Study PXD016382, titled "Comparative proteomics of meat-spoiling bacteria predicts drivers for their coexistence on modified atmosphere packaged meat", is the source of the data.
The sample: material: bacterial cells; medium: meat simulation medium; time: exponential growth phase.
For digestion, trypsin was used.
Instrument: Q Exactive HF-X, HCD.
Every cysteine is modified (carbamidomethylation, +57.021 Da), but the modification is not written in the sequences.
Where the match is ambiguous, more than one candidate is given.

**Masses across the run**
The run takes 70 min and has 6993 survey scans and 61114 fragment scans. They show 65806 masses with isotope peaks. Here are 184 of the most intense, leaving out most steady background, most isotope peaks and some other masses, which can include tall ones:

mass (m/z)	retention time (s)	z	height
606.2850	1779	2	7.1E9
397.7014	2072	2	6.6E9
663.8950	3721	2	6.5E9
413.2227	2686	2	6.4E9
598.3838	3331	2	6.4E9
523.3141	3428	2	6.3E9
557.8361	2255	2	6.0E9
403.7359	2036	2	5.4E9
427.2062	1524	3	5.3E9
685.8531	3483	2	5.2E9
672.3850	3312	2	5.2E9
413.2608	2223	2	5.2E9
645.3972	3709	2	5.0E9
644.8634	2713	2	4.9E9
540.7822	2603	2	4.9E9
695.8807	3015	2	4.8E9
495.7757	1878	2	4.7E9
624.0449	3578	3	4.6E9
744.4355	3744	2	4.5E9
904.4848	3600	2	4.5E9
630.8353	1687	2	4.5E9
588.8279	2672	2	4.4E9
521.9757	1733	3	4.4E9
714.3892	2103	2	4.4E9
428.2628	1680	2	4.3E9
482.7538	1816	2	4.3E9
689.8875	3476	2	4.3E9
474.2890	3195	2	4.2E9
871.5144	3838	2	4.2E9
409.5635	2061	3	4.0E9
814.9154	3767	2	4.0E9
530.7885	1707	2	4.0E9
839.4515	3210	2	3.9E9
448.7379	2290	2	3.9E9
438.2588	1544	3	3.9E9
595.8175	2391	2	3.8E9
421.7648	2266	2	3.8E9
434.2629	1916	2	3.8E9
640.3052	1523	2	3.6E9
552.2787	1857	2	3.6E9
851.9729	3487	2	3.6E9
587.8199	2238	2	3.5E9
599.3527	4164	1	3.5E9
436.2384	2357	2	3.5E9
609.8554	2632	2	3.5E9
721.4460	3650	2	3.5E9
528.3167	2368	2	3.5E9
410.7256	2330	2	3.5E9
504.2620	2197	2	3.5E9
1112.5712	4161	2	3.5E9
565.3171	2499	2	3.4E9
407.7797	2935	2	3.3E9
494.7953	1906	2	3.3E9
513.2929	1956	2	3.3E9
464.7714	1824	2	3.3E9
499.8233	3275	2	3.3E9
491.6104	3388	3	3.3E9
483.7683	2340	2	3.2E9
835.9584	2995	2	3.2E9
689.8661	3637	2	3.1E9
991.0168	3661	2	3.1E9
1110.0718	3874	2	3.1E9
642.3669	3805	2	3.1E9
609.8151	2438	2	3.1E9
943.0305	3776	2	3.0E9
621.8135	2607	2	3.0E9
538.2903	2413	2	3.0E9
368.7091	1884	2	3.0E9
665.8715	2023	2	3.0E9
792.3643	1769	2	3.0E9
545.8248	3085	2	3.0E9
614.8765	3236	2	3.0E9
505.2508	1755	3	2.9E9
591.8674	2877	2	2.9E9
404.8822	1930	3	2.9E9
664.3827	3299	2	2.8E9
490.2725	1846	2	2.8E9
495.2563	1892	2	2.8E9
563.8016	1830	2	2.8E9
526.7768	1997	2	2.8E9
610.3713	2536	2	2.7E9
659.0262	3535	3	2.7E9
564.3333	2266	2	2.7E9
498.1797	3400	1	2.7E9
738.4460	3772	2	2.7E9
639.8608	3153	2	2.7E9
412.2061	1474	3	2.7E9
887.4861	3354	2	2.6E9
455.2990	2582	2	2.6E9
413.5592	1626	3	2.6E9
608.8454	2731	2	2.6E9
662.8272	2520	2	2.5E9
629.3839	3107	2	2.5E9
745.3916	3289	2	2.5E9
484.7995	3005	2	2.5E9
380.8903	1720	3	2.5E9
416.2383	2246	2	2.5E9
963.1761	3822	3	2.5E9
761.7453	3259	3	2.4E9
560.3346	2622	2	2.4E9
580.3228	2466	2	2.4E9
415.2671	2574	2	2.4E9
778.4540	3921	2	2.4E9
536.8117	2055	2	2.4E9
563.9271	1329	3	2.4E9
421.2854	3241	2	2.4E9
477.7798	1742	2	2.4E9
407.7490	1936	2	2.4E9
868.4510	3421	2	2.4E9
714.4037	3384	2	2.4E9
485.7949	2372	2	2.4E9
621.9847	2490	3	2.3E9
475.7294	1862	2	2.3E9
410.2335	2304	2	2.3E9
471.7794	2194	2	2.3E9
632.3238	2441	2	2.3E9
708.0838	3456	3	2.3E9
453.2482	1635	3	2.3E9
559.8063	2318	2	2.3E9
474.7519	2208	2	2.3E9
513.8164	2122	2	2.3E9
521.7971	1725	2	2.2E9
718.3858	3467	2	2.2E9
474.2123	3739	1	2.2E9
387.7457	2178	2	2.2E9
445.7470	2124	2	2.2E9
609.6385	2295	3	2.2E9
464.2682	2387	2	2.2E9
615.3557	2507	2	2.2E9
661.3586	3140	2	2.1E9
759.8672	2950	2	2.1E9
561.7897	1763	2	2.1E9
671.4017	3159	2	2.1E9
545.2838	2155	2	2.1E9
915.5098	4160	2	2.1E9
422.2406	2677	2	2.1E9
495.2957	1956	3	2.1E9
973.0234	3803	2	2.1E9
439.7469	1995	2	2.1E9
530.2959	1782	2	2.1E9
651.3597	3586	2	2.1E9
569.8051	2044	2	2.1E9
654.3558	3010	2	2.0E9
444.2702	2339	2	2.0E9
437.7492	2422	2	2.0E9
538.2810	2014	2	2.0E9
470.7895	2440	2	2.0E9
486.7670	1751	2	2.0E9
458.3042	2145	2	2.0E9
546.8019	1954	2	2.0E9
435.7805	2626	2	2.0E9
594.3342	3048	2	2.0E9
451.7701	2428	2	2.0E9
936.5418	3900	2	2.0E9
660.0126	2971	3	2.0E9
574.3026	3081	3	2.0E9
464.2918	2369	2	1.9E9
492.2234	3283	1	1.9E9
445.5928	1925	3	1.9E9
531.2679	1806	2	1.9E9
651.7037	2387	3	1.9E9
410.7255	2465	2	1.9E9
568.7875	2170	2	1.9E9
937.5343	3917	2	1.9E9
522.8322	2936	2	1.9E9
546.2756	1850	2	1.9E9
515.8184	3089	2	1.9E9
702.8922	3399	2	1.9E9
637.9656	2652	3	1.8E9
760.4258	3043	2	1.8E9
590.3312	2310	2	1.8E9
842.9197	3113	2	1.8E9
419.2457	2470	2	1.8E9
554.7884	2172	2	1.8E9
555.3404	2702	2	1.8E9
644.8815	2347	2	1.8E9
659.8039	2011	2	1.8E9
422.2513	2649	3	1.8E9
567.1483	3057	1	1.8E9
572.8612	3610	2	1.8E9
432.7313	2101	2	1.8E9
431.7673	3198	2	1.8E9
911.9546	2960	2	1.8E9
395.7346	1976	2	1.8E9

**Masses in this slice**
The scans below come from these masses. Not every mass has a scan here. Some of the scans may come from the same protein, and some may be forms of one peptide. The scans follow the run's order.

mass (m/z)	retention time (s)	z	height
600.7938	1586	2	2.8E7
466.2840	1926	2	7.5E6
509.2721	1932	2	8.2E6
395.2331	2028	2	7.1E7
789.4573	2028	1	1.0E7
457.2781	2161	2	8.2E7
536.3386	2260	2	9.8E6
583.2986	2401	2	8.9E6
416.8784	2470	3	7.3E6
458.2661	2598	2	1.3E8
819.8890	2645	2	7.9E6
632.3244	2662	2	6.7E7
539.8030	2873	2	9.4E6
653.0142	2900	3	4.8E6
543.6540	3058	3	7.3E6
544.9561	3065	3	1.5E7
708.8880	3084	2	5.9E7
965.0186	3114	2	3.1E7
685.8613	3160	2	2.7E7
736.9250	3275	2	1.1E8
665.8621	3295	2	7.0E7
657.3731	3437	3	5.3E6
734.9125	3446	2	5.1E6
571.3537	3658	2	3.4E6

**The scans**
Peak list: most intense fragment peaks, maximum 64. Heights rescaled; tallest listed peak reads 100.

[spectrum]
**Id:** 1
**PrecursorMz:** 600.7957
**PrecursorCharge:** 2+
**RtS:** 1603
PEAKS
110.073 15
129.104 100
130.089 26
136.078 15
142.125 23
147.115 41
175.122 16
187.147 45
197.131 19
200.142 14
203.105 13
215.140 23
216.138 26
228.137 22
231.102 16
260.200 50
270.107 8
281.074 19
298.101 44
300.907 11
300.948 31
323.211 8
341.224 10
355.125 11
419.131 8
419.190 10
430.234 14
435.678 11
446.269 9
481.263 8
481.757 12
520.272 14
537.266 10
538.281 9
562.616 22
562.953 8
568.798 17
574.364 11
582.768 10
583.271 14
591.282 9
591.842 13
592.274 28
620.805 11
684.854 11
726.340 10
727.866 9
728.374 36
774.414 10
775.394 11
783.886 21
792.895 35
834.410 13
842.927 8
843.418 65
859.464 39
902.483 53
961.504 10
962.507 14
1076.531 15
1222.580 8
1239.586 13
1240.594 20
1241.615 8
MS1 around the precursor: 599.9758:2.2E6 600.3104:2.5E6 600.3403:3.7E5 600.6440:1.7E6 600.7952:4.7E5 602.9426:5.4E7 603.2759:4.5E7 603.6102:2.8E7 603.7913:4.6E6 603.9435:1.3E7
Candidates: no confident match

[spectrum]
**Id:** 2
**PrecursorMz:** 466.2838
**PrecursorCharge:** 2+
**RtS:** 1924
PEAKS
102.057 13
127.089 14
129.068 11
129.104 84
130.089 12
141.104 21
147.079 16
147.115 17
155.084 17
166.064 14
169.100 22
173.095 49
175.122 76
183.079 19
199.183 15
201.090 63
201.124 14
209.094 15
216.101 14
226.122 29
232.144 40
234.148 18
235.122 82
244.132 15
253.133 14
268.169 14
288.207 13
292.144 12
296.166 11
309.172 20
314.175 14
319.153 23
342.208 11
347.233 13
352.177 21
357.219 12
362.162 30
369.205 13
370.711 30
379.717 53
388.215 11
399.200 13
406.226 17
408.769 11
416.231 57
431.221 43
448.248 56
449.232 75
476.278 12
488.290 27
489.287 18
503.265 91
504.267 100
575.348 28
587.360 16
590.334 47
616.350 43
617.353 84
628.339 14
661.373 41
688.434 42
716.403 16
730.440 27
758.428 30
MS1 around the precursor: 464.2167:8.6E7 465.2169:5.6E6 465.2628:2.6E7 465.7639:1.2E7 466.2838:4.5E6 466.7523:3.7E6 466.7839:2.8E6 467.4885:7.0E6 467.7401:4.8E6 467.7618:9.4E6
Candidates:
  DKLVELSK: probable, 90%
Source protein: Sensor histidine kinase (MX635_04825, A0AAW8R8N8)
Fragment ions: E immonium at 102.057, y1-H2O at 129.104, y1-NH3 at 130.089, y1 at 147.115, b2-H2O at 226.122, y2 at 234.148, b2 at 244.132, y3 at 347.233, b3 at 357.219, y7++ at 408.769, y4 at 476.278, y5 at 575.348, y6 at 688.434

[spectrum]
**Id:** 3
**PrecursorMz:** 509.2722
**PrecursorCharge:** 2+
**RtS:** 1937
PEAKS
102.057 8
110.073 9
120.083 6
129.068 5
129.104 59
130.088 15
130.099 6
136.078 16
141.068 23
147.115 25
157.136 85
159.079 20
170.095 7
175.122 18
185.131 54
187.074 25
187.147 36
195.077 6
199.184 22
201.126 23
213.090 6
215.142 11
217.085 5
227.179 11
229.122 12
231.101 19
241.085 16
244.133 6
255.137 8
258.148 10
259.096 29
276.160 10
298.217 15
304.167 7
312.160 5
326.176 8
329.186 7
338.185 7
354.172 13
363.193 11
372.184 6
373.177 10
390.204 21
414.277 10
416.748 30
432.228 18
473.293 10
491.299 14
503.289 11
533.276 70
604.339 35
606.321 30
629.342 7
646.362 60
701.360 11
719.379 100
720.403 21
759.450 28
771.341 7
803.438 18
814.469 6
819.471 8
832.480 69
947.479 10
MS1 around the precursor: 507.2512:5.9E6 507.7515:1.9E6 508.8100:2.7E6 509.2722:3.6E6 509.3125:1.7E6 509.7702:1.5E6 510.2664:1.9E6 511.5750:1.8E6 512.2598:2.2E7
Candidates:
  EEILTQER: confident, 99%
Source protein: Sensor histidine kinase (MX635_04825, A0AAW8R8N8)
Fragment ions: a1 at 102.057, y1 at 175.122, a2 at 231.101, b2-H2O at 241.085, b2 at 259.096, y2 at 304.167, b3-H2O at 354.172, b3 at 372.184, y3 at 432.228, y4 at 533.276, y5-NH3 at 629.342, y5 at 646.362, y6 at 759.450
Probably co-isolated: ADIDTLNEK (2+, m/z 509.76): y1 at 147.115, b2 at 187.074, y2 at 276.160, y3 at 390.204, y4 at 503.289, y5 at 604.339, y8 at 947.479

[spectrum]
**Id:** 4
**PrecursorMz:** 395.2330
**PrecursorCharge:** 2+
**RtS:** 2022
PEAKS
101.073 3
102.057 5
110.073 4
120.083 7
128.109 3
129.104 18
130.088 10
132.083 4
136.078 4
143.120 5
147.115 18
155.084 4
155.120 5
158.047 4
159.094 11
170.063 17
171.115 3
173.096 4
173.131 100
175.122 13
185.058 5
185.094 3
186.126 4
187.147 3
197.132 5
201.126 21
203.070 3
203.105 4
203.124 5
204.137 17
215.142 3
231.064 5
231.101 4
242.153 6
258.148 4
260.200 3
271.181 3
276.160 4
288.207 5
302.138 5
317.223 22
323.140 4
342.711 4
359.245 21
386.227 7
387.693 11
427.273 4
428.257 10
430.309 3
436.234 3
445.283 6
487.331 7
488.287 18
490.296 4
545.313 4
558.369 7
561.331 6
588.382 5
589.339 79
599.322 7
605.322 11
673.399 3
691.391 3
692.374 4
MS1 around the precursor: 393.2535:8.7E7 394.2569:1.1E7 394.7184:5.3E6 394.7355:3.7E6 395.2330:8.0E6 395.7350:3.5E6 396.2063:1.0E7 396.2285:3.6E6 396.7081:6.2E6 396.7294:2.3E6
Candidates:
  SLTEAIR: confident, 98%
Source protein: Quaternary amine transport ATP-binding protein (MX635_04485, A0AAW8RDE6)
Fragment ions: E immonium at 102.057, a2 at 173.131, y1 at 175.122, internal-LT-CO at 187.147, internal-LT-H2O at 197.132, b2 at 201.126, internal-TE-CO at 203.105, internal-LT at 215.142, internal-TE at 231.101, y2-NH3 at 271.181, y2 at 288.207, internal-TEA at 302.138, y6-H2O++ at 342.711, y3 at 359.245, precursor-H2O++ at 386.227, y4 at 488.287, y5 at 589.339

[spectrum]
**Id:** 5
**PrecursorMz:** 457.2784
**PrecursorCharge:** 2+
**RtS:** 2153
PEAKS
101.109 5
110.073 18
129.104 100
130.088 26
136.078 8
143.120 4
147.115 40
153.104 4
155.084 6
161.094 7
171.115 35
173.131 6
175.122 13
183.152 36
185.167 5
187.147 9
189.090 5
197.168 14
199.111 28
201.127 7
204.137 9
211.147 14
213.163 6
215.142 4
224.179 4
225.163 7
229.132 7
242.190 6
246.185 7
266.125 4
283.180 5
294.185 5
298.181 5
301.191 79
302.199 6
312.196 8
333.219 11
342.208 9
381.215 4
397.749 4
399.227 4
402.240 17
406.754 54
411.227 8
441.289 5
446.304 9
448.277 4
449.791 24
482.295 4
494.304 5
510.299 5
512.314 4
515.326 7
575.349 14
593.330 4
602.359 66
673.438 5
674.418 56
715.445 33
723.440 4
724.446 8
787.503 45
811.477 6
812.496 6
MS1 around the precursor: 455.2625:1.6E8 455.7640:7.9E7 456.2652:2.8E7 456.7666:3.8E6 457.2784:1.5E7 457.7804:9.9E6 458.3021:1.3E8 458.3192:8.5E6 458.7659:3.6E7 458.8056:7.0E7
Candidates:
  TPISITPGK: confident, 99%
Source protein: Quaternary amine transport ATP-binding protein (MX635_04485, A0AAW8RDE6)
Fragment ions: K immonium at 101.109, y1-H2O at 129.104, y1-NH3 at 130.088, y1 at 147.115, internal-PG at 155.084, a2 at 171.115, internal-IS-CO at 173.131, internal-PI-CO at 183.152, internal-IT-CO at 187.147, b2 at 199.111, internal-IS at 201.127, y2 at 204.137, internal-PI at 211.147, internal-IT at 215.142, y3-H2O at 283.180, b3-H2O at 294.185, internal-PIS at 298.181, y3 at 301.191, b3 at 312.196, b4-H2O at 381.215, y8-H2O++ at 397.749, b4 at 399.227, y4 at 402.240, y8++ at 406.754, precursor-H2O++ at 448.277, b5-H2O at 494.304, b5 at 512.314, y5 at 515.326, y6 at 602.359, y7 at 715.445, y8 at 812.496

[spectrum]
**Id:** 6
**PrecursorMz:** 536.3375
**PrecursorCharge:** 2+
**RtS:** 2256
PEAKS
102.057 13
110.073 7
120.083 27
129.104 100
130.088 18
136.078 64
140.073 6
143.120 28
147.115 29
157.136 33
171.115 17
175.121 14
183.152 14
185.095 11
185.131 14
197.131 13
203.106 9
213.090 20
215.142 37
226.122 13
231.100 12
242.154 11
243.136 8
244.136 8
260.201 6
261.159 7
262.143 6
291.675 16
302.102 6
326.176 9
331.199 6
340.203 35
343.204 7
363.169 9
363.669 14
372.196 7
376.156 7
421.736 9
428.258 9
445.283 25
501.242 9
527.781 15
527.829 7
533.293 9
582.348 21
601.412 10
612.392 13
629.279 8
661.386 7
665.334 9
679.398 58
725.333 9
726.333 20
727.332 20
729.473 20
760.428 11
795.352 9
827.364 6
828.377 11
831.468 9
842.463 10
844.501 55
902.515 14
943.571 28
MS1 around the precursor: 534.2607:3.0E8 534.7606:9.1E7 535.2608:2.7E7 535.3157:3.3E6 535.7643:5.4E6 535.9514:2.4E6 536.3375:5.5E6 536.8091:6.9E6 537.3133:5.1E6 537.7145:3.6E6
Candidates:
  KVDQSILLR: probable, 90%
Source protein: Sensor histidine kinase (MX635_04825, A0AAW8R8N8)
Fragment ions: y1 at 175.121, b3-NH3 at 326.176, b3 at 343.204, precursor-NH3++ at 527.829, y5 at 601.412, y6 at 729.473, y7 at 844.501, y8 at 943.571

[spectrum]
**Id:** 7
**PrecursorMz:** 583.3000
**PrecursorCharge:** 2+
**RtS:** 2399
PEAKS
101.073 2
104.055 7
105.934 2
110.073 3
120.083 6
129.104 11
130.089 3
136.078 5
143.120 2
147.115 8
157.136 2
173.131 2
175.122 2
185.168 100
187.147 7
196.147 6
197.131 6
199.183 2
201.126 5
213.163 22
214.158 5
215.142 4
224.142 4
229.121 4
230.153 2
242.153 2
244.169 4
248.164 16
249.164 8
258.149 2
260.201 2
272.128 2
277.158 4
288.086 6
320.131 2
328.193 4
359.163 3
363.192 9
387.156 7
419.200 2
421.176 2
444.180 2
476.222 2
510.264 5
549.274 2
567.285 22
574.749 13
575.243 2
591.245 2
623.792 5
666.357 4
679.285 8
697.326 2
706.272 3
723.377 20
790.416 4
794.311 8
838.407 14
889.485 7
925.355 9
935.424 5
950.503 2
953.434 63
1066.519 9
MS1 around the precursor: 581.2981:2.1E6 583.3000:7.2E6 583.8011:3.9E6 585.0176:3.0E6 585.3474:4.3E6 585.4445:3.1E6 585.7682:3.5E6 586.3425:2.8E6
Candidates:
  VIDDGVGFDTK: confident, 99%
Source protein: Sensor histidine kinase (MX635_04825, A0AAW8R8N8)
Fragment ions: F immonium at 120.083, y1-H2O at 129.104, y1-NH3 at 130.089, y1 at 147.115, a2 at 185.168, internal-ID-CO at 201.126, b2 at 213.163, internal-ID at 229.121, y2-H2O at 230.153, y2 at 248.164, internal-DGV at 272.128, internal-DDG at 288.086, internal-GFD at 320.131, b3 at 328.193, y3 at 363.192, internal-DDGV at 387.156, internal-VGFD at 419.200, internal-GFDT at 421.176, y4 at 510.264, y5-H2O at 549.274, y5 at 567.285, y6 at 666.357, y7 at 723.377, y8 at 838.407, y9-H2O at 935.424, y9 at 953.434, y10 at 1066.519

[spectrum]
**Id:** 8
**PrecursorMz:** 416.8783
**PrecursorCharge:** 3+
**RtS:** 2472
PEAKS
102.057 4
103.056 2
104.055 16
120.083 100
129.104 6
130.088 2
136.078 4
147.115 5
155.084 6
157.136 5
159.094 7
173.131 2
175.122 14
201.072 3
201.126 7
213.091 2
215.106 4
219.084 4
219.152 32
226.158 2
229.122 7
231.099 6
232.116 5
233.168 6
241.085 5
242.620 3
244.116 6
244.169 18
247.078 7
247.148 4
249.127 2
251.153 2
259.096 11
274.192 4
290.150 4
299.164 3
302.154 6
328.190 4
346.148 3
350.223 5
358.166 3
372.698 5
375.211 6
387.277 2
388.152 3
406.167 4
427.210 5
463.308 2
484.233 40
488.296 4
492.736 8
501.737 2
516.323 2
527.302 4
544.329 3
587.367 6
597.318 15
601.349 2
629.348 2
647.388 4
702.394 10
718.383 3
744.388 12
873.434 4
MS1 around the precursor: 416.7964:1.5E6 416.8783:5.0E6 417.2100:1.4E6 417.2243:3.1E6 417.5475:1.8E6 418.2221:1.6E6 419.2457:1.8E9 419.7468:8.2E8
Candidates:
  FVEEFIGHDR: confident, 99%
Source protein: Quaternary amine transport ATP-binding protein (MX635_04485, A0AAW8RDE6)
Fragment ions: E immonium at 102.057, F immonium at 120.083, y1 at 175.122, internal-VE-CO at 201.126, a2 at 219.152, internal-VE at 229.122, internal-EE-CO at 231.099, internal-EE-H2O at 241.085, y4++ at 242.620, b2 at 247.148, internal-EE at 259.096, y2 at 290.150, y5++ at 299.164, internal-VEE at 358.166, y6++ at 372.698, internal-EEF at 406.167, y3 at 427.210, y4 at 484.233, y8-H2O++ at 492.736, y5 at 597.318, y6 at 744.388, y7 at 873.434
Probably co-isolated: MDVIMPK (2+, m/z 417.22): y1 at 147.115, y2 at 244.169, b2 at 247.078, b3 at 346.148, y3 at 375.211, y4 at 488.296, y5 at 587.367, y6 at 702.394

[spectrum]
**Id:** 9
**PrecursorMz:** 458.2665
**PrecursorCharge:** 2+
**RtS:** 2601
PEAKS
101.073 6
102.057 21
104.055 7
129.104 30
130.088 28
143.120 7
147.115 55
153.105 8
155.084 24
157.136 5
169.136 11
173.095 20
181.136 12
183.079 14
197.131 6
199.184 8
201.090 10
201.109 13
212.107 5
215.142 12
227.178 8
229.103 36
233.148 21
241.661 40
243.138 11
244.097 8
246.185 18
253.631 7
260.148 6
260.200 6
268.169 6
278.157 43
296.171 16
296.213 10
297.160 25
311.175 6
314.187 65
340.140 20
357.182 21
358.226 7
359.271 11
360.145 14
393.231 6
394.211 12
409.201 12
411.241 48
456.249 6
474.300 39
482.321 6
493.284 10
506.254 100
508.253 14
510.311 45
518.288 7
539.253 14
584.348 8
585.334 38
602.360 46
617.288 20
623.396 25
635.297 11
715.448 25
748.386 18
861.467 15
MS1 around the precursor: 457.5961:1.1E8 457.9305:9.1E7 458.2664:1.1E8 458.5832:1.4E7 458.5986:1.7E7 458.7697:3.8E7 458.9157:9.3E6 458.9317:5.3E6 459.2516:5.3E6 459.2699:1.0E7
Candidates:
  EALQDLVK: confident, 99%
Source protein: Quaternary amine transport ATP-binding protein (MX635_04485, A0AAW8RDE6)
Fragment ions: Q immonium at 101.073, a1 at 102.057, y1-H2O at 129.104, y1-NH3 at 130.088, y1 at 147.115, a2 at 173.095, b2-H2O at 183.079, b2 at 201.090, y2 at 246.185, internal-LQD at 357.182, y6++ at 358.226, y3 at 359.271, internal-QDLV at 456.249, y4 at 474.300, b5-H2O at 539.253, y5-H2O at 584.348, y5-NH3 at 585.334, y5 at 602.360, y6 at 715.448
Probably co-isolated: KANPVILEPMMK (3+, m/z 457.60): y2 at 278.157, b3 at 314.187, y3 at 409.201, b4 at 411.241, y4 at 506.254, b5 at 510.311, b6 at 623.396, y5 at 635.297, y6 at 748.386, y7 at 861.467

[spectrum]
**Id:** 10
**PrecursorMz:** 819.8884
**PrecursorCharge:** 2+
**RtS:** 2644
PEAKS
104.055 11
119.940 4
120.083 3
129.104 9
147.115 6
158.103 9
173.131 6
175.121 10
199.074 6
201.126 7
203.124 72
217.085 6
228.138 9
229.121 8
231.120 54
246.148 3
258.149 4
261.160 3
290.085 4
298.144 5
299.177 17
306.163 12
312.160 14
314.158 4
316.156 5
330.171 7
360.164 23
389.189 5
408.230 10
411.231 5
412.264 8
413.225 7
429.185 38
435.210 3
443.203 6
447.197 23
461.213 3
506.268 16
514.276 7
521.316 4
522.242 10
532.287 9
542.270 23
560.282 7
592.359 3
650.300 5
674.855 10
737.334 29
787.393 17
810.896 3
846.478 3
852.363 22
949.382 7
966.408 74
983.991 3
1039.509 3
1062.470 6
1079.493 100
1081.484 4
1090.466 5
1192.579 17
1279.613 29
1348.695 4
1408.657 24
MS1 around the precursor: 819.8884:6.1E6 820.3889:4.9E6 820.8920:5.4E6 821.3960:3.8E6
Candidates:
  MVESIINDSQSEMR: confident, 99%
Source protein: Sensor histidine kinase (MX635_04825, A0AAW8R8N8)
Fragment ions: M immonium at 104.055, internal-SI-CO at 173.131, y1 at 175.121, internal-ES-H2O at 199.074, internal-SI at 201.126, a2 at 203.124, internal-ES at 217.085, internal-IN at 228.138, internal-VE at 229.121, b2 at 231.120, internal-VES-H2O at 298.144, y2 at 306.163, internal-ESI-H2O at 312.160, internal-VES at 316.156, internal-ESI at 330.171, b3 at 360.164, b4-H2O at 429.185, y3 at 435.210, b4 at 447.197, y4 at 522.242, a5 at 532.287, b5-H2O at 542.270, b5 at 560.282, y5 at 650.300, y6 at 737.334, y7 at 852.363, y8-NH3 at 949.382, y8 at 966.408, y9-NH3 at 1062.470, y9 at 1079.493, y10 at 1192.579, y11 at 1279.613, y12 at 1408.657

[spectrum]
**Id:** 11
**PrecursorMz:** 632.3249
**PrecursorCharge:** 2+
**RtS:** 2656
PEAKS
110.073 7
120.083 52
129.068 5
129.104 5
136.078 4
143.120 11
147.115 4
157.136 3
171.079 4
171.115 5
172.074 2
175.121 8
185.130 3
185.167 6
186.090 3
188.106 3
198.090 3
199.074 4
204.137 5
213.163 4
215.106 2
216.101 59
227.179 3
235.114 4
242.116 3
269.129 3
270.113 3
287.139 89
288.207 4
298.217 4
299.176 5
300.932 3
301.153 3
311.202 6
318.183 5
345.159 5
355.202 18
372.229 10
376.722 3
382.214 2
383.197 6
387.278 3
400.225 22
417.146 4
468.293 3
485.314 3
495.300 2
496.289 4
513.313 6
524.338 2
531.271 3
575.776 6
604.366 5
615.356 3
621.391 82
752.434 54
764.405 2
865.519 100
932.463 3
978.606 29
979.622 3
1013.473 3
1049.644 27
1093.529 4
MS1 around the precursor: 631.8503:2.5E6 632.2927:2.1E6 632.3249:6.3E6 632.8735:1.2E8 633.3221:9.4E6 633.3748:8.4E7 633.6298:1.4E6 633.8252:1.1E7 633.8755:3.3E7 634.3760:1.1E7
Candidates:
  AVDDVNLNFEK: likely, 80%
Source protein: Quaternary amine transport ATP-binding protein (MX635_04485, A0AAW8RDE6), if the peptide is right
Fragment ions: F immonium at 120.083, a2 at 143.120, y1 at 147.115, b2 at 171.115, y6 at 764.405, y9 at 1093.529

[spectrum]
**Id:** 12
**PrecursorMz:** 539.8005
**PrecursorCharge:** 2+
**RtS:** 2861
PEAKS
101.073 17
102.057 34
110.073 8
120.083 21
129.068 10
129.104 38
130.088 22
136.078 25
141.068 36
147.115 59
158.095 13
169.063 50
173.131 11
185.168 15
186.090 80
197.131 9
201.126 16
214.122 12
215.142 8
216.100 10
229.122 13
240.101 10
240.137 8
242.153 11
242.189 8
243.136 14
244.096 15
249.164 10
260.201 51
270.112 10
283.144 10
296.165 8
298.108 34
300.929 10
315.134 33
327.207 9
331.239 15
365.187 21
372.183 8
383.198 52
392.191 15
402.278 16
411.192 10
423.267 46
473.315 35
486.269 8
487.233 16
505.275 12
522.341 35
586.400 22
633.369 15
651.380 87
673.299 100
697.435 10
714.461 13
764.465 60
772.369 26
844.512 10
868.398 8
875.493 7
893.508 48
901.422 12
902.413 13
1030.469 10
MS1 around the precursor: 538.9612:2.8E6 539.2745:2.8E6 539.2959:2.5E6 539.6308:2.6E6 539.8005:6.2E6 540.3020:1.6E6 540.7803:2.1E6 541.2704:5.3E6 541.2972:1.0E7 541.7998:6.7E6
Candidates:
  ANELEVYLK: confident, 99%
Source protein: Sensor histidine kinase (MX635_04825, A0AAW8R8N8)
Fragment ions: E immonium at 102.057, y1-H2O at 129.104, y1-NH3 at 130.088, Y immonium at 136.078, y1 at 147.115, a2 at 158.095, b2-NH3 at 169.063, b2 at 186.090, internal-EV-CO at 201.126, internal-EL-CO at 215.142, internal-NE-CO at 216.100, internal-EV at 229.122, y2-H2O at 242.189, internal-EL at 243.136, internal-NE at 244.096, y2 at 260.201, b3-NH3 at 298.108, b3 at 315.134, internal-ELE at 372.183, b4-NH3 at 411.192, y3 at 423.267, internal-LEVY at 505.275, y4 at 522.341, y5-H2O at 633.369, y5 at 651.380, y6 at 764.465, y7-H2O at 875.493, y7 at 893.508
Probably co-isolated: NRSEADVEQIAAALK (3+, m/z 538.96): y3 at 331.239, y4 at 402.278, y5 at 473.315, b4 at 487.233, y6 at 586.400, b6 at 673.299, y7 at 714.461, b7 at 772.369

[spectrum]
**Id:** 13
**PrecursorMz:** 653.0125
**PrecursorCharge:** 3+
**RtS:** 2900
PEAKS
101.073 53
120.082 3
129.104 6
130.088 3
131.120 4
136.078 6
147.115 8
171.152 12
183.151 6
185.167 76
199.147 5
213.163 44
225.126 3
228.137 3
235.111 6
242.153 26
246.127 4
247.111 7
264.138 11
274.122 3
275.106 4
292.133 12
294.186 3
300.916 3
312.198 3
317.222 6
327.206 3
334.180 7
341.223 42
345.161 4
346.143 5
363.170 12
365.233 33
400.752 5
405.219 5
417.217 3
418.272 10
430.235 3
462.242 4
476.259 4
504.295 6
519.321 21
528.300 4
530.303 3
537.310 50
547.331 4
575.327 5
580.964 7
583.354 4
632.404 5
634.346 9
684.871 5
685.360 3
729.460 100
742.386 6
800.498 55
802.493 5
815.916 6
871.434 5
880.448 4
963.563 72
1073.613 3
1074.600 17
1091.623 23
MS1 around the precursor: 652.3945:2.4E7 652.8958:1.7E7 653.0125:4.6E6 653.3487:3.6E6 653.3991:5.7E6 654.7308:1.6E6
Candidates:
  VVQFDTPDNILREPADK: probable, 90%
Source protein: Quaternary amine transport ATP-binding protein (MX635_04485, A0AAW8RDE6)
Fragment ions: Q immonium at 101.073, F immonium at 120.082, y1-H2O at 129.104, y1-NH3 at 130.088, y1 at 147.115, a2 at 171.152, b2 at 199.147, b3 at 327.206, y4 at 430.235, y9++ at 528.300, y11++ at 634.346, y12++ at 684.871, y13++ at 742.386, y14++ at 815.916, y15-NH3++ at 871.434

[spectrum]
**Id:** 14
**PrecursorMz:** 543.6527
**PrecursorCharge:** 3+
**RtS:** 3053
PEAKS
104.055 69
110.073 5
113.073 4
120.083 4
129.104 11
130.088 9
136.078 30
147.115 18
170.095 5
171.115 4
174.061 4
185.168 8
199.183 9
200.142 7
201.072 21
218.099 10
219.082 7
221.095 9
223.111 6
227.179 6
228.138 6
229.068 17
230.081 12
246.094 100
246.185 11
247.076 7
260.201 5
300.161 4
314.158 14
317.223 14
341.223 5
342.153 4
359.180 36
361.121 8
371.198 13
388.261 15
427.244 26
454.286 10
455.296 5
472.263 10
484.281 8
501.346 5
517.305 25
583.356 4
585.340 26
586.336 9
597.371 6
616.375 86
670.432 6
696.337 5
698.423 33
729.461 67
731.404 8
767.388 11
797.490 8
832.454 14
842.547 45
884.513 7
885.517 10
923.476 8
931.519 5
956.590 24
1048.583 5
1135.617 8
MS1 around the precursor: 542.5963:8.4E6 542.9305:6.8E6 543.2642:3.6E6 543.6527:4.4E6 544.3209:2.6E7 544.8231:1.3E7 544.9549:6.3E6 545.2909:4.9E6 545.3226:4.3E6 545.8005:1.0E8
Candidates:
  RVDTLLVTDDAGILK: confident, 98%
Source protein: Quaternary amine transport ATP-binding protein (MX635_04485, A0AAW8RDE6)
Fragment ions: y1-H2O at 129.104, y1-NH3 at 130.088, y1 at 147.115, y2 at 260.201, b4 at 472.263, y5 at 501.346, b5 at 585.340, y6 at 616.375, a6 at 670.432, b6 at 698.423, y7 at 731.404, b7 at 797.490, y8 at 832.454, y9 at 931.519
Probably co-isolated: MNLLVEAAVK (2+, m/z 544.32): b2 at 246.094, y2 at 246.185, y3 at 317.223, b3 at 359.180, y4 at 388.261, y5 at 517.305, y7 at 729.461, y8 at 842.547, y9 at 956.590

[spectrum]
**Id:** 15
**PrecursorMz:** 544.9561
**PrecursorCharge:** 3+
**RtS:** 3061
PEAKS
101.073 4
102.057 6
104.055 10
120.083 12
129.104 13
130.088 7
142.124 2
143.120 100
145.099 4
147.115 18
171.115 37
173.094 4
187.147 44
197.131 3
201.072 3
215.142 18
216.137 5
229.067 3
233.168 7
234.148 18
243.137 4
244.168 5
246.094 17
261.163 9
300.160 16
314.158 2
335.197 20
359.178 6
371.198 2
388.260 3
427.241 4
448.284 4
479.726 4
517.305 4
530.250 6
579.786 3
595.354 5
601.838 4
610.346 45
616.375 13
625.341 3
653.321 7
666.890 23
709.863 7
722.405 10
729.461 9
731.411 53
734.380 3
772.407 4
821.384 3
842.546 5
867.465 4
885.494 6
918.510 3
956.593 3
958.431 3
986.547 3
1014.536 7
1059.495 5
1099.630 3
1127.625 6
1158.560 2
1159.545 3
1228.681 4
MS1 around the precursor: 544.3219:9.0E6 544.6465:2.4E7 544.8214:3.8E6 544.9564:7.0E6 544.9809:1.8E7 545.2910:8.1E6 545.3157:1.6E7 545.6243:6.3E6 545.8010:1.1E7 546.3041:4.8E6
Candidates:
  TIIFVTHDMDEALK: confident, 99%
Source protein: Quaternary amine transport ATP-binding protein (MX635_04485, A0AAW8RDE6)
Fragment ions: E immonium at 102.057, M immonium at 104.055, F immonium at 120.083, y1-H2O at 129.104, y1-NH3 at 130.088, y1 at 147.115, a2 at 187.147, b2-H2O at 197.131, b2 at 215.142, y8++ at 479.726, y9++ at 530.250, y10++ at 579.786, y11++ at 653.321, y12++ at 709.863, y7 at 821.384, y9 at 1059.495, y10 at 1158.560
Probably co-isolated: MNLLVEAAVK (2+, m/z 544.32): b2 at 246.094, b3 at 359.178, y4 at 388.260, y5 at 517.305, y6 at 616.375, y7 at 729.461, y8 at 842.546, y9 at 956.593

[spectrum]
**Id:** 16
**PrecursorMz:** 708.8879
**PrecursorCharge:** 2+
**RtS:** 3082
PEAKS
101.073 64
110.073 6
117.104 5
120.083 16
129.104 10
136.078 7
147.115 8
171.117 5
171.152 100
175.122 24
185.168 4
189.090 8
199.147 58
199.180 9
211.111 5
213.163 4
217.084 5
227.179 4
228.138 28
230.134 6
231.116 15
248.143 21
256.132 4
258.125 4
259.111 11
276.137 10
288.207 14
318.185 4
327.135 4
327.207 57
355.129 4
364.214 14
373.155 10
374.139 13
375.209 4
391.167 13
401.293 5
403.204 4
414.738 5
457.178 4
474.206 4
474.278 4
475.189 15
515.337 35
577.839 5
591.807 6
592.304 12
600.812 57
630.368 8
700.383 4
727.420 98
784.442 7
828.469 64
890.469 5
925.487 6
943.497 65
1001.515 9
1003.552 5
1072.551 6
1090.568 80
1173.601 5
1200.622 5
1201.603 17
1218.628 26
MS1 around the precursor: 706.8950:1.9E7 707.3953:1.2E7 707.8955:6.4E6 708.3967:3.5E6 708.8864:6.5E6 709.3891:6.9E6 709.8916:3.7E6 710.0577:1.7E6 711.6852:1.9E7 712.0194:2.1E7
Compared with scan 13, this peptide measures about 540.25 Da lighter. Shared peaks include scan 13's b2 and b3. Shifted by that mass, divided by the ion's charge: scan 13's y11++ to 364.214 (y6++ here), y12++ to 414.738 (y7++ here).
Candidates:
  VVQFDTPDNILR: confident, 99%
Source protein: Quaternary amine transport ATP-binding protein (MX635_04485, A0AAW8RDE6)
Fragment ions: Q immonium at 101.073, F immonium at 120.083, a2 at 171.152, y1 at 175.122, internal-DT-CO at 189.090, b2 at 199.147, internal-DT at 217.084, internal-IL at 227.179, internal-VQ at 228.138, internal-QF-CO at 248.143, internal-QF at 276.137, y2 at 288.207, internal-PDN at 327.135, b3 at 327.207, y6++ at 364.214, internal-VQF at 375.209, internal-QFD at 391.167, y3 at 401.293, y7++ at 414.738, b4 at 474.278, y4 at 515.337, y10-H2O++ at 600.812, y5 at 630.368, y6 at 727.420, y7 at 828.469, y8-H2O at 925.487, y8 at 943.497, y9-H2O at 1072.551, y9 at 1090.568, y10-H2O at 1200.622, y10-NH3 at 1201.603, y10 at 1218.628

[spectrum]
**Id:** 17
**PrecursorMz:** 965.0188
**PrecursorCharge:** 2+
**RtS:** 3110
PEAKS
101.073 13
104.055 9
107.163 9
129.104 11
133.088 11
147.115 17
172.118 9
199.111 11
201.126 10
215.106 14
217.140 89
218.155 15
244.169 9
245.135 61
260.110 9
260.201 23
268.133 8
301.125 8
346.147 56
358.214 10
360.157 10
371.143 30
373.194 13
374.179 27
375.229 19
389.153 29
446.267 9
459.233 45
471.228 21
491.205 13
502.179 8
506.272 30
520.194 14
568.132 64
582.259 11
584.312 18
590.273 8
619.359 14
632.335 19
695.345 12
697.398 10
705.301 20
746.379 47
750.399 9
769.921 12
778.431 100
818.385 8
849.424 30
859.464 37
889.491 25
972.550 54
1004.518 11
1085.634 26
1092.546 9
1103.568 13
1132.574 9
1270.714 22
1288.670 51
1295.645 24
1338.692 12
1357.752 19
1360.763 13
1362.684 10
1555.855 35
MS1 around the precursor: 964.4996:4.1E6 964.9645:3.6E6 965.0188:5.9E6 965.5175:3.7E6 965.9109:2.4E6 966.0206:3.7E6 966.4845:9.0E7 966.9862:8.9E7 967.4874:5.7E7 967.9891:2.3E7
Candidates:
  MIEPTSGQILINGEDIAK: confident, 99%
Source protein: Quaternary amine transport ATP-binding protein (MX635_04485, A0AAW8RDE6)
Fragment ions: Q immonium at 101.073, M immonium at 104.055, y1-H2O at 129.104, y1 at 147.115, internal-PT at 199.111, y2-NH3 at 201.126, a2 at 217.140, y2 at 218.155, b2 at 245.135, b3 at 374.179, y4 at 446.267, internal-PTSGQ at 471.228, internal-PTSGQI at 584.312, y6 at 632.335, y7 at 746.379, y15-NH3++ at 769.921, y15++ at 778.431, y8 at 859.464, y9 at 972.550, y10 at 1085.634, y12 at 1270.714, y13 at 1357.752, y15 at 1555.855
Probably co-isolated: EMQMIYQDPYASLNPK (2+, m/z 964.47): y2 at 244.169, y3 at 358.214, b3 at 389.153, b4 at 520.194, y8 at 889.491, y9 at 1004.518, y10 at 1132.574, y11 at 1295.645

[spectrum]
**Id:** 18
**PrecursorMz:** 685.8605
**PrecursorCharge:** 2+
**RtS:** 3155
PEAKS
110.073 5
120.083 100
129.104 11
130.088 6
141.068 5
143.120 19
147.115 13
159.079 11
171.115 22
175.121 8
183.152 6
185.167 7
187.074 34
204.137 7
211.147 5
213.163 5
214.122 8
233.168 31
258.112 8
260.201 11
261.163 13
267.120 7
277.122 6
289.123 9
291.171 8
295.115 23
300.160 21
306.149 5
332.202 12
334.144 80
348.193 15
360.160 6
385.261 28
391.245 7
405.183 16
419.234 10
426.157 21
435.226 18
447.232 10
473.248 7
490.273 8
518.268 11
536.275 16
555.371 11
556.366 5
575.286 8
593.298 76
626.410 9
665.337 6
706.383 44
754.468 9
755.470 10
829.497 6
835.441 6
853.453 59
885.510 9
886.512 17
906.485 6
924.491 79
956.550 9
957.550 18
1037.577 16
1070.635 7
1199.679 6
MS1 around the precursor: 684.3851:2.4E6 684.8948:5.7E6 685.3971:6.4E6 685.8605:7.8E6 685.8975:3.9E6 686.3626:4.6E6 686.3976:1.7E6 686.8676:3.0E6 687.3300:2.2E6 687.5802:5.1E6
Candidates:
  GEFIAFIGTSGSGK: confident, 99%
Source protein: Quaternary amine transport ATP-binding protein (MX635_04485, A0AAW8RDE6)
Fragment ions: F immonium at 120.083, y1-H2O at 129.104, y1-NH3 at 130.088, y1 at 147.115, a2 at 159.079, b2 at 187.074, y2 at 204.137, internal-FI-CO at 233.168, internal-FI at 261.163, internal-EF at 277.122, y3 at 291.171, a3 at 306.149, internal-FIA at 332.202, b3 at 334.144, y4 at 348.193, a4 at 419.234, y5 at 435.226, b4 at 447.232, a5 at 490.273, b5 at 518.268, y6 at 536.275, y7-H2O at 575.286, y7 at 593.298, b6 at 665.337, y8 at 706.383, b8 at 835.441, y9 at 853.453, y10-H2O at 906.485, y10 at 924.491, y11 at 1037.577
Probably co-isolated: AVELAMQAGIPLR (2+, m/z 684.90): b2 at 171.115, y1 at 175.121, b3 at 300.160, y3 at 385.261, y5 at 555.371, y6 at 626.410, y7 at 754.468, y8 at 885.510, y9 at 956.550

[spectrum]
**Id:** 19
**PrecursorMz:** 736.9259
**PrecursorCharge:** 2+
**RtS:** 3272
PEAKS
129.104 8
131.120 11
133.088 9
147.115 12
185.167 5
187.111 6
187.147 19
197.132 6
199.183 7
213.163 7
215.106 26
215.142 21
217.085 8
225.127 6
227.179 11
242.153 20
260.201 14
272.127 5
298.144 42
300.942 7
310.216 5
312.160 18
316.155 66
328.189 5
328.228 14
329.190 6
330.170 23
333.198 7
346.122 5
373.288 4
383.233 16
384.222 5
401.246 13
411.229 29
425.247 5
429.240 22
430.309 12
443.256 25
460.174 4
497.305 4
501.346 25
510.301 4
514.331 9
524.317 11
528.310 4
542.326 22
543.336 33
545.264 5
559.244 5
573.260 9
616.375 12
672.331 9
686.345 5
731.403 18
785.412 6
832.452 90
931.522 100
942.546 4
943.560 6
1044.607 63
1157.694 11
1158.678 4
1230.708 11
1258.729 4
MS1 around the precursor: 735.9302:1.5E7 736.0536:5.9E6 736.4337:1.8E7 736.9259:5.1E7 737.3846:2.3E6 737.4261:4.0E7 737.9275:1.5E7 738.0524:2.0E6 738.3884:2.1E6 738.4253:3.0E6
Relative to scan 14, this peptide measures about 156.10 Da lighter. The peaks in common include scan 14's y1, y2, y5, y6, y7, y8 and y9. Moved by the same mass: scan 14's b5 to 429.240 (b4 here), b6 to 542.326 (b5 here).
Candidates:
  VDTLLVTDDAGILK: confident, 99%
Source protein: Quaternary amine transport ATP-binding protein (MX635_04485, A0AAW8RDE6)
Fragment ions: y1-H2O at 129.104, y1 at 147.115, internal-LV-CO at 185.167, a2 at 187.111, internal-TL-CO at 187.147, internal-TL-H2O at 197.132, internal-LL-CO at 199.183, internal-LV at 213.163, b2 at 215.106, internal-TL at 215.142, internal-DT at 217.085, internal-LL at 227.179, internal-AGI at 242.153, y2 at 260.201, b3-H2O at 298.144, internal-TLL-H2O at 310.216, internal-DTL-H2O at 312.160, b3 at 316.155, internal-TLL at 328.228, internal-DTL at 330.170, y3 at 373.288, a4 at 401.246, b4-H2O at 411.229, b4 at 429.240, y4 at 430.309, internal-DTLL at 443.256, y5 at 501.346, a5 at 514.331, b5-H2O at 524.317, b5 at 542.326, y6 at 616.375, y7 at 731.403, y8 at 832.452, y9 at 931.522, y10 at 1044.607, y11 at 1157.694

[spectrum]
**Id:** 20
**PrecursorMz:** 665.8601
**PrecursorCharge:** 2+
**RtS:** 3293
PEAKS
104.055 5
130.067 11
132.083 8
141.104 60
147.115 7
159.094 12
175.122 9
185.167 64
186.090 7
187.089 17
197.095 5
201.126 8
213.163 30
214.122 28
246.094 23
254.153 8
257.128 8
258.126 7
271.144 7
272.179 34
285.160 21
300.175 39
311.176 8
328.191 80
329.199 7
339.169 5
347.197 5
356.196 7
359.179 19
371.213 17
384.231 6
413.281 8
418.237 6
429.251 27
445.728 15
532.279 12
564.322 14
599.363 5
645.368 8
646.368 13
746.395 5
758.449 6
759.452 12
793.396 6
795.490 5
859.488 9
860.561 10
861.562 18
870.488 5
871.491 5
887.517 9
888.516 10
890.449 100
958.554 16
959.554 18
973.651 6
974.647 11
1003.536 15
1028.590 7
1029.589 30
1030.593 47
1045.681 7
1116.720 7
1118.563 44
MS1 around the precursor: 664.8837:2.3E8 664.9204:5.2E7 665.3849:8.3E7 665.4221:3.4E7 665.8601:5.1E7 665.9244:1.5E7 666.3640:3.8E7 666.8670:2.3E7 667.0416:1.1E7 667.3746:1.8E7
Candidates:
  LVDLPNDFLER: probable, 90%
Source protein: Quaternary amine transport ATP-binding protein (MX635_04485, A0AAW8RDE6)
Fragment ions: y1 at 175.122, a2 at 185.167, b2 at 213.163, b3 at 328.191, y7++ at 445.728, y4 at 564.322, y6 at 793.396, y7 at 890.449, y8 at 1003.536, y9 at 1118.563
Probably co-isolated: LWAAQLINAAEK (2+, m/z 664.38): y1 at 147.115, b2 at 300.175, y3 at 347.197, b3 at 371.213, y4 at 418.237, y5 at 532.279, y6 at 645.368, y7 at 758.449, y10 at 1028.590

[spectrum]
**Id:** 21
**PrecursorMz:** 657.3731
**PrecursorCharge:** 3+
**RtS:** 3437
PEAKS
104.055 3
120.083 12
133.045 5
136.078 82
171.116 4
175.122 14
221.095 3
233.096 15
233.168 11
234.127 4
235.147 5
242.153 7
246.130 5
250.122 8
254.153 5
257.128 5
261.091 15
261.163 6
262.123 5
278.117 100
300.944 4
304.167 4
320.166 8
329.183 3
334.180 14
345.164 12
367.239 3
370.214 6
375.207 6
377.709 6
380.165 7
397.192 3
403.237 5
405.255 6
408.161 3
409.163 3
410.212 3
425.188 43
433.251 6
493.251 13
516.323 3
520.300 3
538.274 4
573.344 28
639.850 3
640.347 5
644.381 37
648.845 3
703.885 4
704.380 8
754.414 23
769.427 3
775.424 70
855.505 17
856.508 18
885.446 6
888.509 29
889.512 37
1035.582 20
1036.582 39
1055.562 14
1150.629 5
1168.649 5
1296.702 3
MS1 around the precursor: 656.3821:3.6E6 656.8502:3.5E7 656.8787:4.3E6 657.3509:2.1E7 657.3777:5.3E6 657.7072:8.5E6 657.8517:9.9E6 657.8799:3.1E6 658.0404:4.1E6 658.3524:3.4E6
Candidates:
  IGYVIQQIGLMPHMTIR: confident, 99%
Source protein: Quaternary amine transport ATP-binding protein (MX635_04485, A0AAW8RDE6)
Fragment ions: M immonium at 104.055, Y immonium at 136.078, b2 at 171.116, y1 at 175.122, internal-GYV at 320.166, y5++ at 329.183, b3 at 334.180, internal-IQQ at 370.214, y6++ at 377.709, a4 at 405.255, b4 at 433.251, y4 at 520.300, y11-H2O++ at 639.850, y11-NH3++ at 640.347, y12-H2O++ at 703.885, y12-NH3++ at 704.380, y6 at 754.414, y13++ at 769.427, y7 at 885.446, y9 at 1055.562, y10-H2O at 1150.629, y10 at 1168.649, y11 at 1296.702
Probably co-isolated: YNFIMAGLVER (2+, m/z 656.85): b2 at 278.117, y2 at 304.167, y3 at 403.237, b3 at 425.188, y4 at 516.323, b4 at 538.274, y5 at 573.344, y6 at 644.381, y7 at 775.424, y8 at 888.509, y9 at 1035.582

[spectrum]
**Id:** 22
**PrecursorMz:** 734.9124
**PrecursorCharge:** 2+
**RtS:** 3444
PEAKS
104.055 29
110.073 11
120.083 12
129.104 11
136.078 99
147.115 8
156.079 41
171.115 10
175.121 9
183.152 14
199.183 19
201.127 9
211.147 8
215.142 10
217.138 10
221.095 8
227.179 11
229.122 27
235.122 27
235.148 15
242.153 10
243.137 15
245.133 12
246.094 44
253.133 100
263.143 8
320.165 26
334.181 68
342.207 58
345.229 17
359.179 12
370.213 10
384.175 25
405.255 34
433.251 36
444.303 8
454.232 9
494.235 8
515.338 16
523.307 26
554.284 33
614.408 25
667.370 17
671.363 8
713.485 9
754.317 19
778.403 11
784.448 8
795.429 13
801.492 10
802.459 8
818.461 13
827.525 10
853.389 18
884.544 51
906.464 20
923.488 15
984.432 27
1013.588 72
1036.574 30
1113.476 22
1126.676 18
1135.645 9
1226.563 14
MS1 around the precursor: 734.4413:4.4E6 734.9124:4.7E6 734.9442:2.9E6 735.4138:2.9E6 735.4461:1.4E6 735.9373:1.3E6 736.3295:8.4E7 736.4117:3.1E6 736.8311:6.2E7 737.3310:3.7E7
Compared with scan 21, this peptide measures about 501.29 Da lighter. Recurring here: scan 21's b2, b3 and b4. Shifted by that mass: scan 21's y6 to 253.133 (y2 here), y9 to 554.284 (y5 here), y10 to 667.370 (y6 here), y11 to 795.429 (y7 here).
Candidates:
  IGYVIQQIGLMPH: confident, 99%
Source protein: Quaternary amine transport ATP-binding protein (MX635_04485, A0AAW8RDE6)
Fragment ions: M immonium at 104.055, H immonium at 110.073, Y immonium at 136.078, y1 at 156.079, b2 at 171.115, internal-GY at 221.095, y2-H2O at 235.122, internal-YV-CO at 235.148, internal-IQ at 242.153, y2 at 253.133, internal-YV at 263.143, internal-GYV at 320.165, b3 at 334.181, internal-IQQ at 370.213, y3 at 384.175, a4 at 405.255, b4 at 433.251, y5 at 554.284, y6 at 667.370, y7-NH3 at 778.403, b7-H2O at 784.448, y7 at 795.429, b7 at 802.459, y8-NH3 at 906.464, y8 at 923.488, y9 at 1036.574, y10 at 1135.645

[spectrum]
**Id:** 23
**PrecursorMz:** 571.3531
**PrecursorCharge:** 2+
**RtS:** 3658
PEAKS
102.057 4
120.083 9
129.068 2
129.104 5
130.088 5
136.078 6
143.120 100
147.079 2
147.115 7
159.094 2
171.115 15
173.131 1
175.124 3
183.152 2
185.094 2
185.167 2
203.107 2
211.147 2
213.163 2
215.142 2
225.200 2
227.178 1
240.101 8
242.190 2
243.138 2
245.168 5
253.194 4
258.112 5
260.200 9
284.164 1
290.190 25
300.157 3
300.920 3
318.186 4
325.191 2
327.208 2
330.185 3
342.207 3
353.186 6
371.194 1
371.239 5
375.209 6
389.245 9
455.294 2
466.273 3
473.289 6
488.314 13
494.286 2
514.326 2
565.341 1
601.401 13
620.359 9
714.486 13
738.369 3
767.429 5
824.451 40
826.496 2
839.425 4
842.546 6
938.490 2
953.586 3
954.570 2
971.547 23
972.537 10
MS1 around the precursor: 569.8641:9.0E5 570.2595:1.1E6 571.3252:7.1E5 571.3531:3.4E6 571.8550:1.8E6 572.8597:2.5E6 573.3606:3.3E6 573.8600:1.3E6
Candidates:
  GIEQLLVELK: confident, 99%
Source protein: Sensor histidine kinase (MX635_04825, A0AAW8R8N8)
Fragment ions: E immonium at 102.057, y1-H2O at 129.104, y1-NH3 at 130.088, a2 at 143.120, y1 at 147.115, b2 at 171.115, internal-LV-CO at 185.167, internal-LV at 213.163, internal-IE-CO at 215.142, internal-LL at 227.178, internal-EQ-H2O at 240.101, y2-H2O at 242.190, internal-IE at 243.138, internal-EQ at 258.112, y2 at 260.200, b3 at 300.157, internal-LVE at 342.207, y3 at 389.245, internal-LLVE at 455.294, y4 at 488.314, y5 at 601.401, y6 at 714.486, y7 at 842.546, y8-H2O at 953.586, y8-NH3 at 954.570

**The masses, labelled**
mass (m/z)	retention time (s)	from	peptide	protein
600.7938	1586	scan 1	not assigned	-
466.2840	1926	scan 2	DKLVELSK	Sensor histidine kinase (A0AAW8R8N8)
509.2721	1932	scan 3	EEILTQER	Sensor histidine kinase (A0AAW8R8N8)
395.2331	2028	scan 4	SLTEAIR	Quaternary amine transport ATP-binding protein (A0AAW8RDE6)
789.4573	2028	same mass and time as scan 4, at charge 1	SLTEAIR	Quaternary amine transport ATP-binding protein (A0AAW8RDE6)
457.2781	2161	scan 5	TPISITPGK	Quaternary amine transport ATP-binding protein (A0AAW8RDE6)
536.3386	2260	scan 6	KVDQSILLR	Sensor histidine kinase (A0AAW8R8N8)
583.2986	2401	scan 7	VIDDGVGFDTK	Sensor histidine kinase (A0AAW8R8N8)
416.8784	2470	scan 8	FVEEFIGHDR	Quaternary amine transport ATP-binding protein (A0AAW8RDE6)
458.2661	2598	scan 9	EALQDLVK	Quaternary amine transport ATP-binding protein (A0AAW8RDE6)
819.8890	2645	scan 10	MVESIINDSQSEMR	Sensor histidine kinase (A0AAW8R8N8)
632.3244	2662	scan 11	AVDDVNLNFEK (uncertain)	Quaternary amine transport ATP-binding protein (A0AAW8RDE6), if the peptide is right
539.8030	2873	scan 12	ANELEVYLK	Sensor histidine kinase (A0AAW8R8N8)
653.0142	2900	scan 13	VVQFDTPDNILREPADK	Quaternary amine transport ATP-binding protein (A0AAW8RDE6)
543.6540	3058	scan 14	RVDTLLVTDDAGILK	Quaternary amine transport ATP-binding protein (A0AAW8RDE6)
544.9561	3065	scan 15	TIIFVTHDMDEALK	Quaternary amine transport ATP-binding protein (A0AAW8RDE6)
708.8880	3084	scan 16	VVQFDTPDNILR	Quaternary amine transport ATP-binding protein (A0AAW8RDE6)
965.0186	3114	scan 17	MIEPTSGQILINGEDIAK	Quaternary amine transport ATP-binding protein (A0AAW8RDE6)
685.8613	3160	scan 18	GEFIAFIGTSGSGK	Quaternary amine transport ATP-binding protein (A0AAW8RDE6)
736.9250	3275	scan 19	VDTLLVTDDAGILK	Quaternary amine transport ATP-binding protein (A0AAW8RDE6)
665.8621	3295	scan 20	LVDLPNDFLER	Quaternary amine transport ATP-binding protein (A0AAW8RDE6)
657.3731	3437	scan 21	IGYVIQQIGLMPHMTIR	Quaternary amine transport ATP-binding protein (A0AAW8RDE6)
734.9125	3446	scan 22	IGYVIQQIGLMPH	Quaternary amine transport ATP-binding protein (A0AAW8RDE6)
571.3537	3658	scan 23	GIEQLLVELK	Sensor histidine kinase (A0AAW8R8N8)

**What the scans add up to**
- Scans 2, 3, 6, 7, 10, 12 and 23: 7 peptides of Sensor histidine kinase (MX635_04825, A0AAW8R8N8). These scans cover residues 123-130, 148-155, 198-211, 230-239 and 280-308 of its 362 residues.
- Scans 4, 5, 8, 9, 13, 14, 15, 16, 17, 18, 19, 20, 21 and 22: 14 peptides of Quaternary amine transport ATP-binding protein (MX635_04485, A0AAW8RDE6). These scans cover residues 28-41, 51-68, 78-94, 121-131, 172-179, 188-201, 214-240, 258-273 and 279-293 of its 393 residues. Scan 11 may belong here too.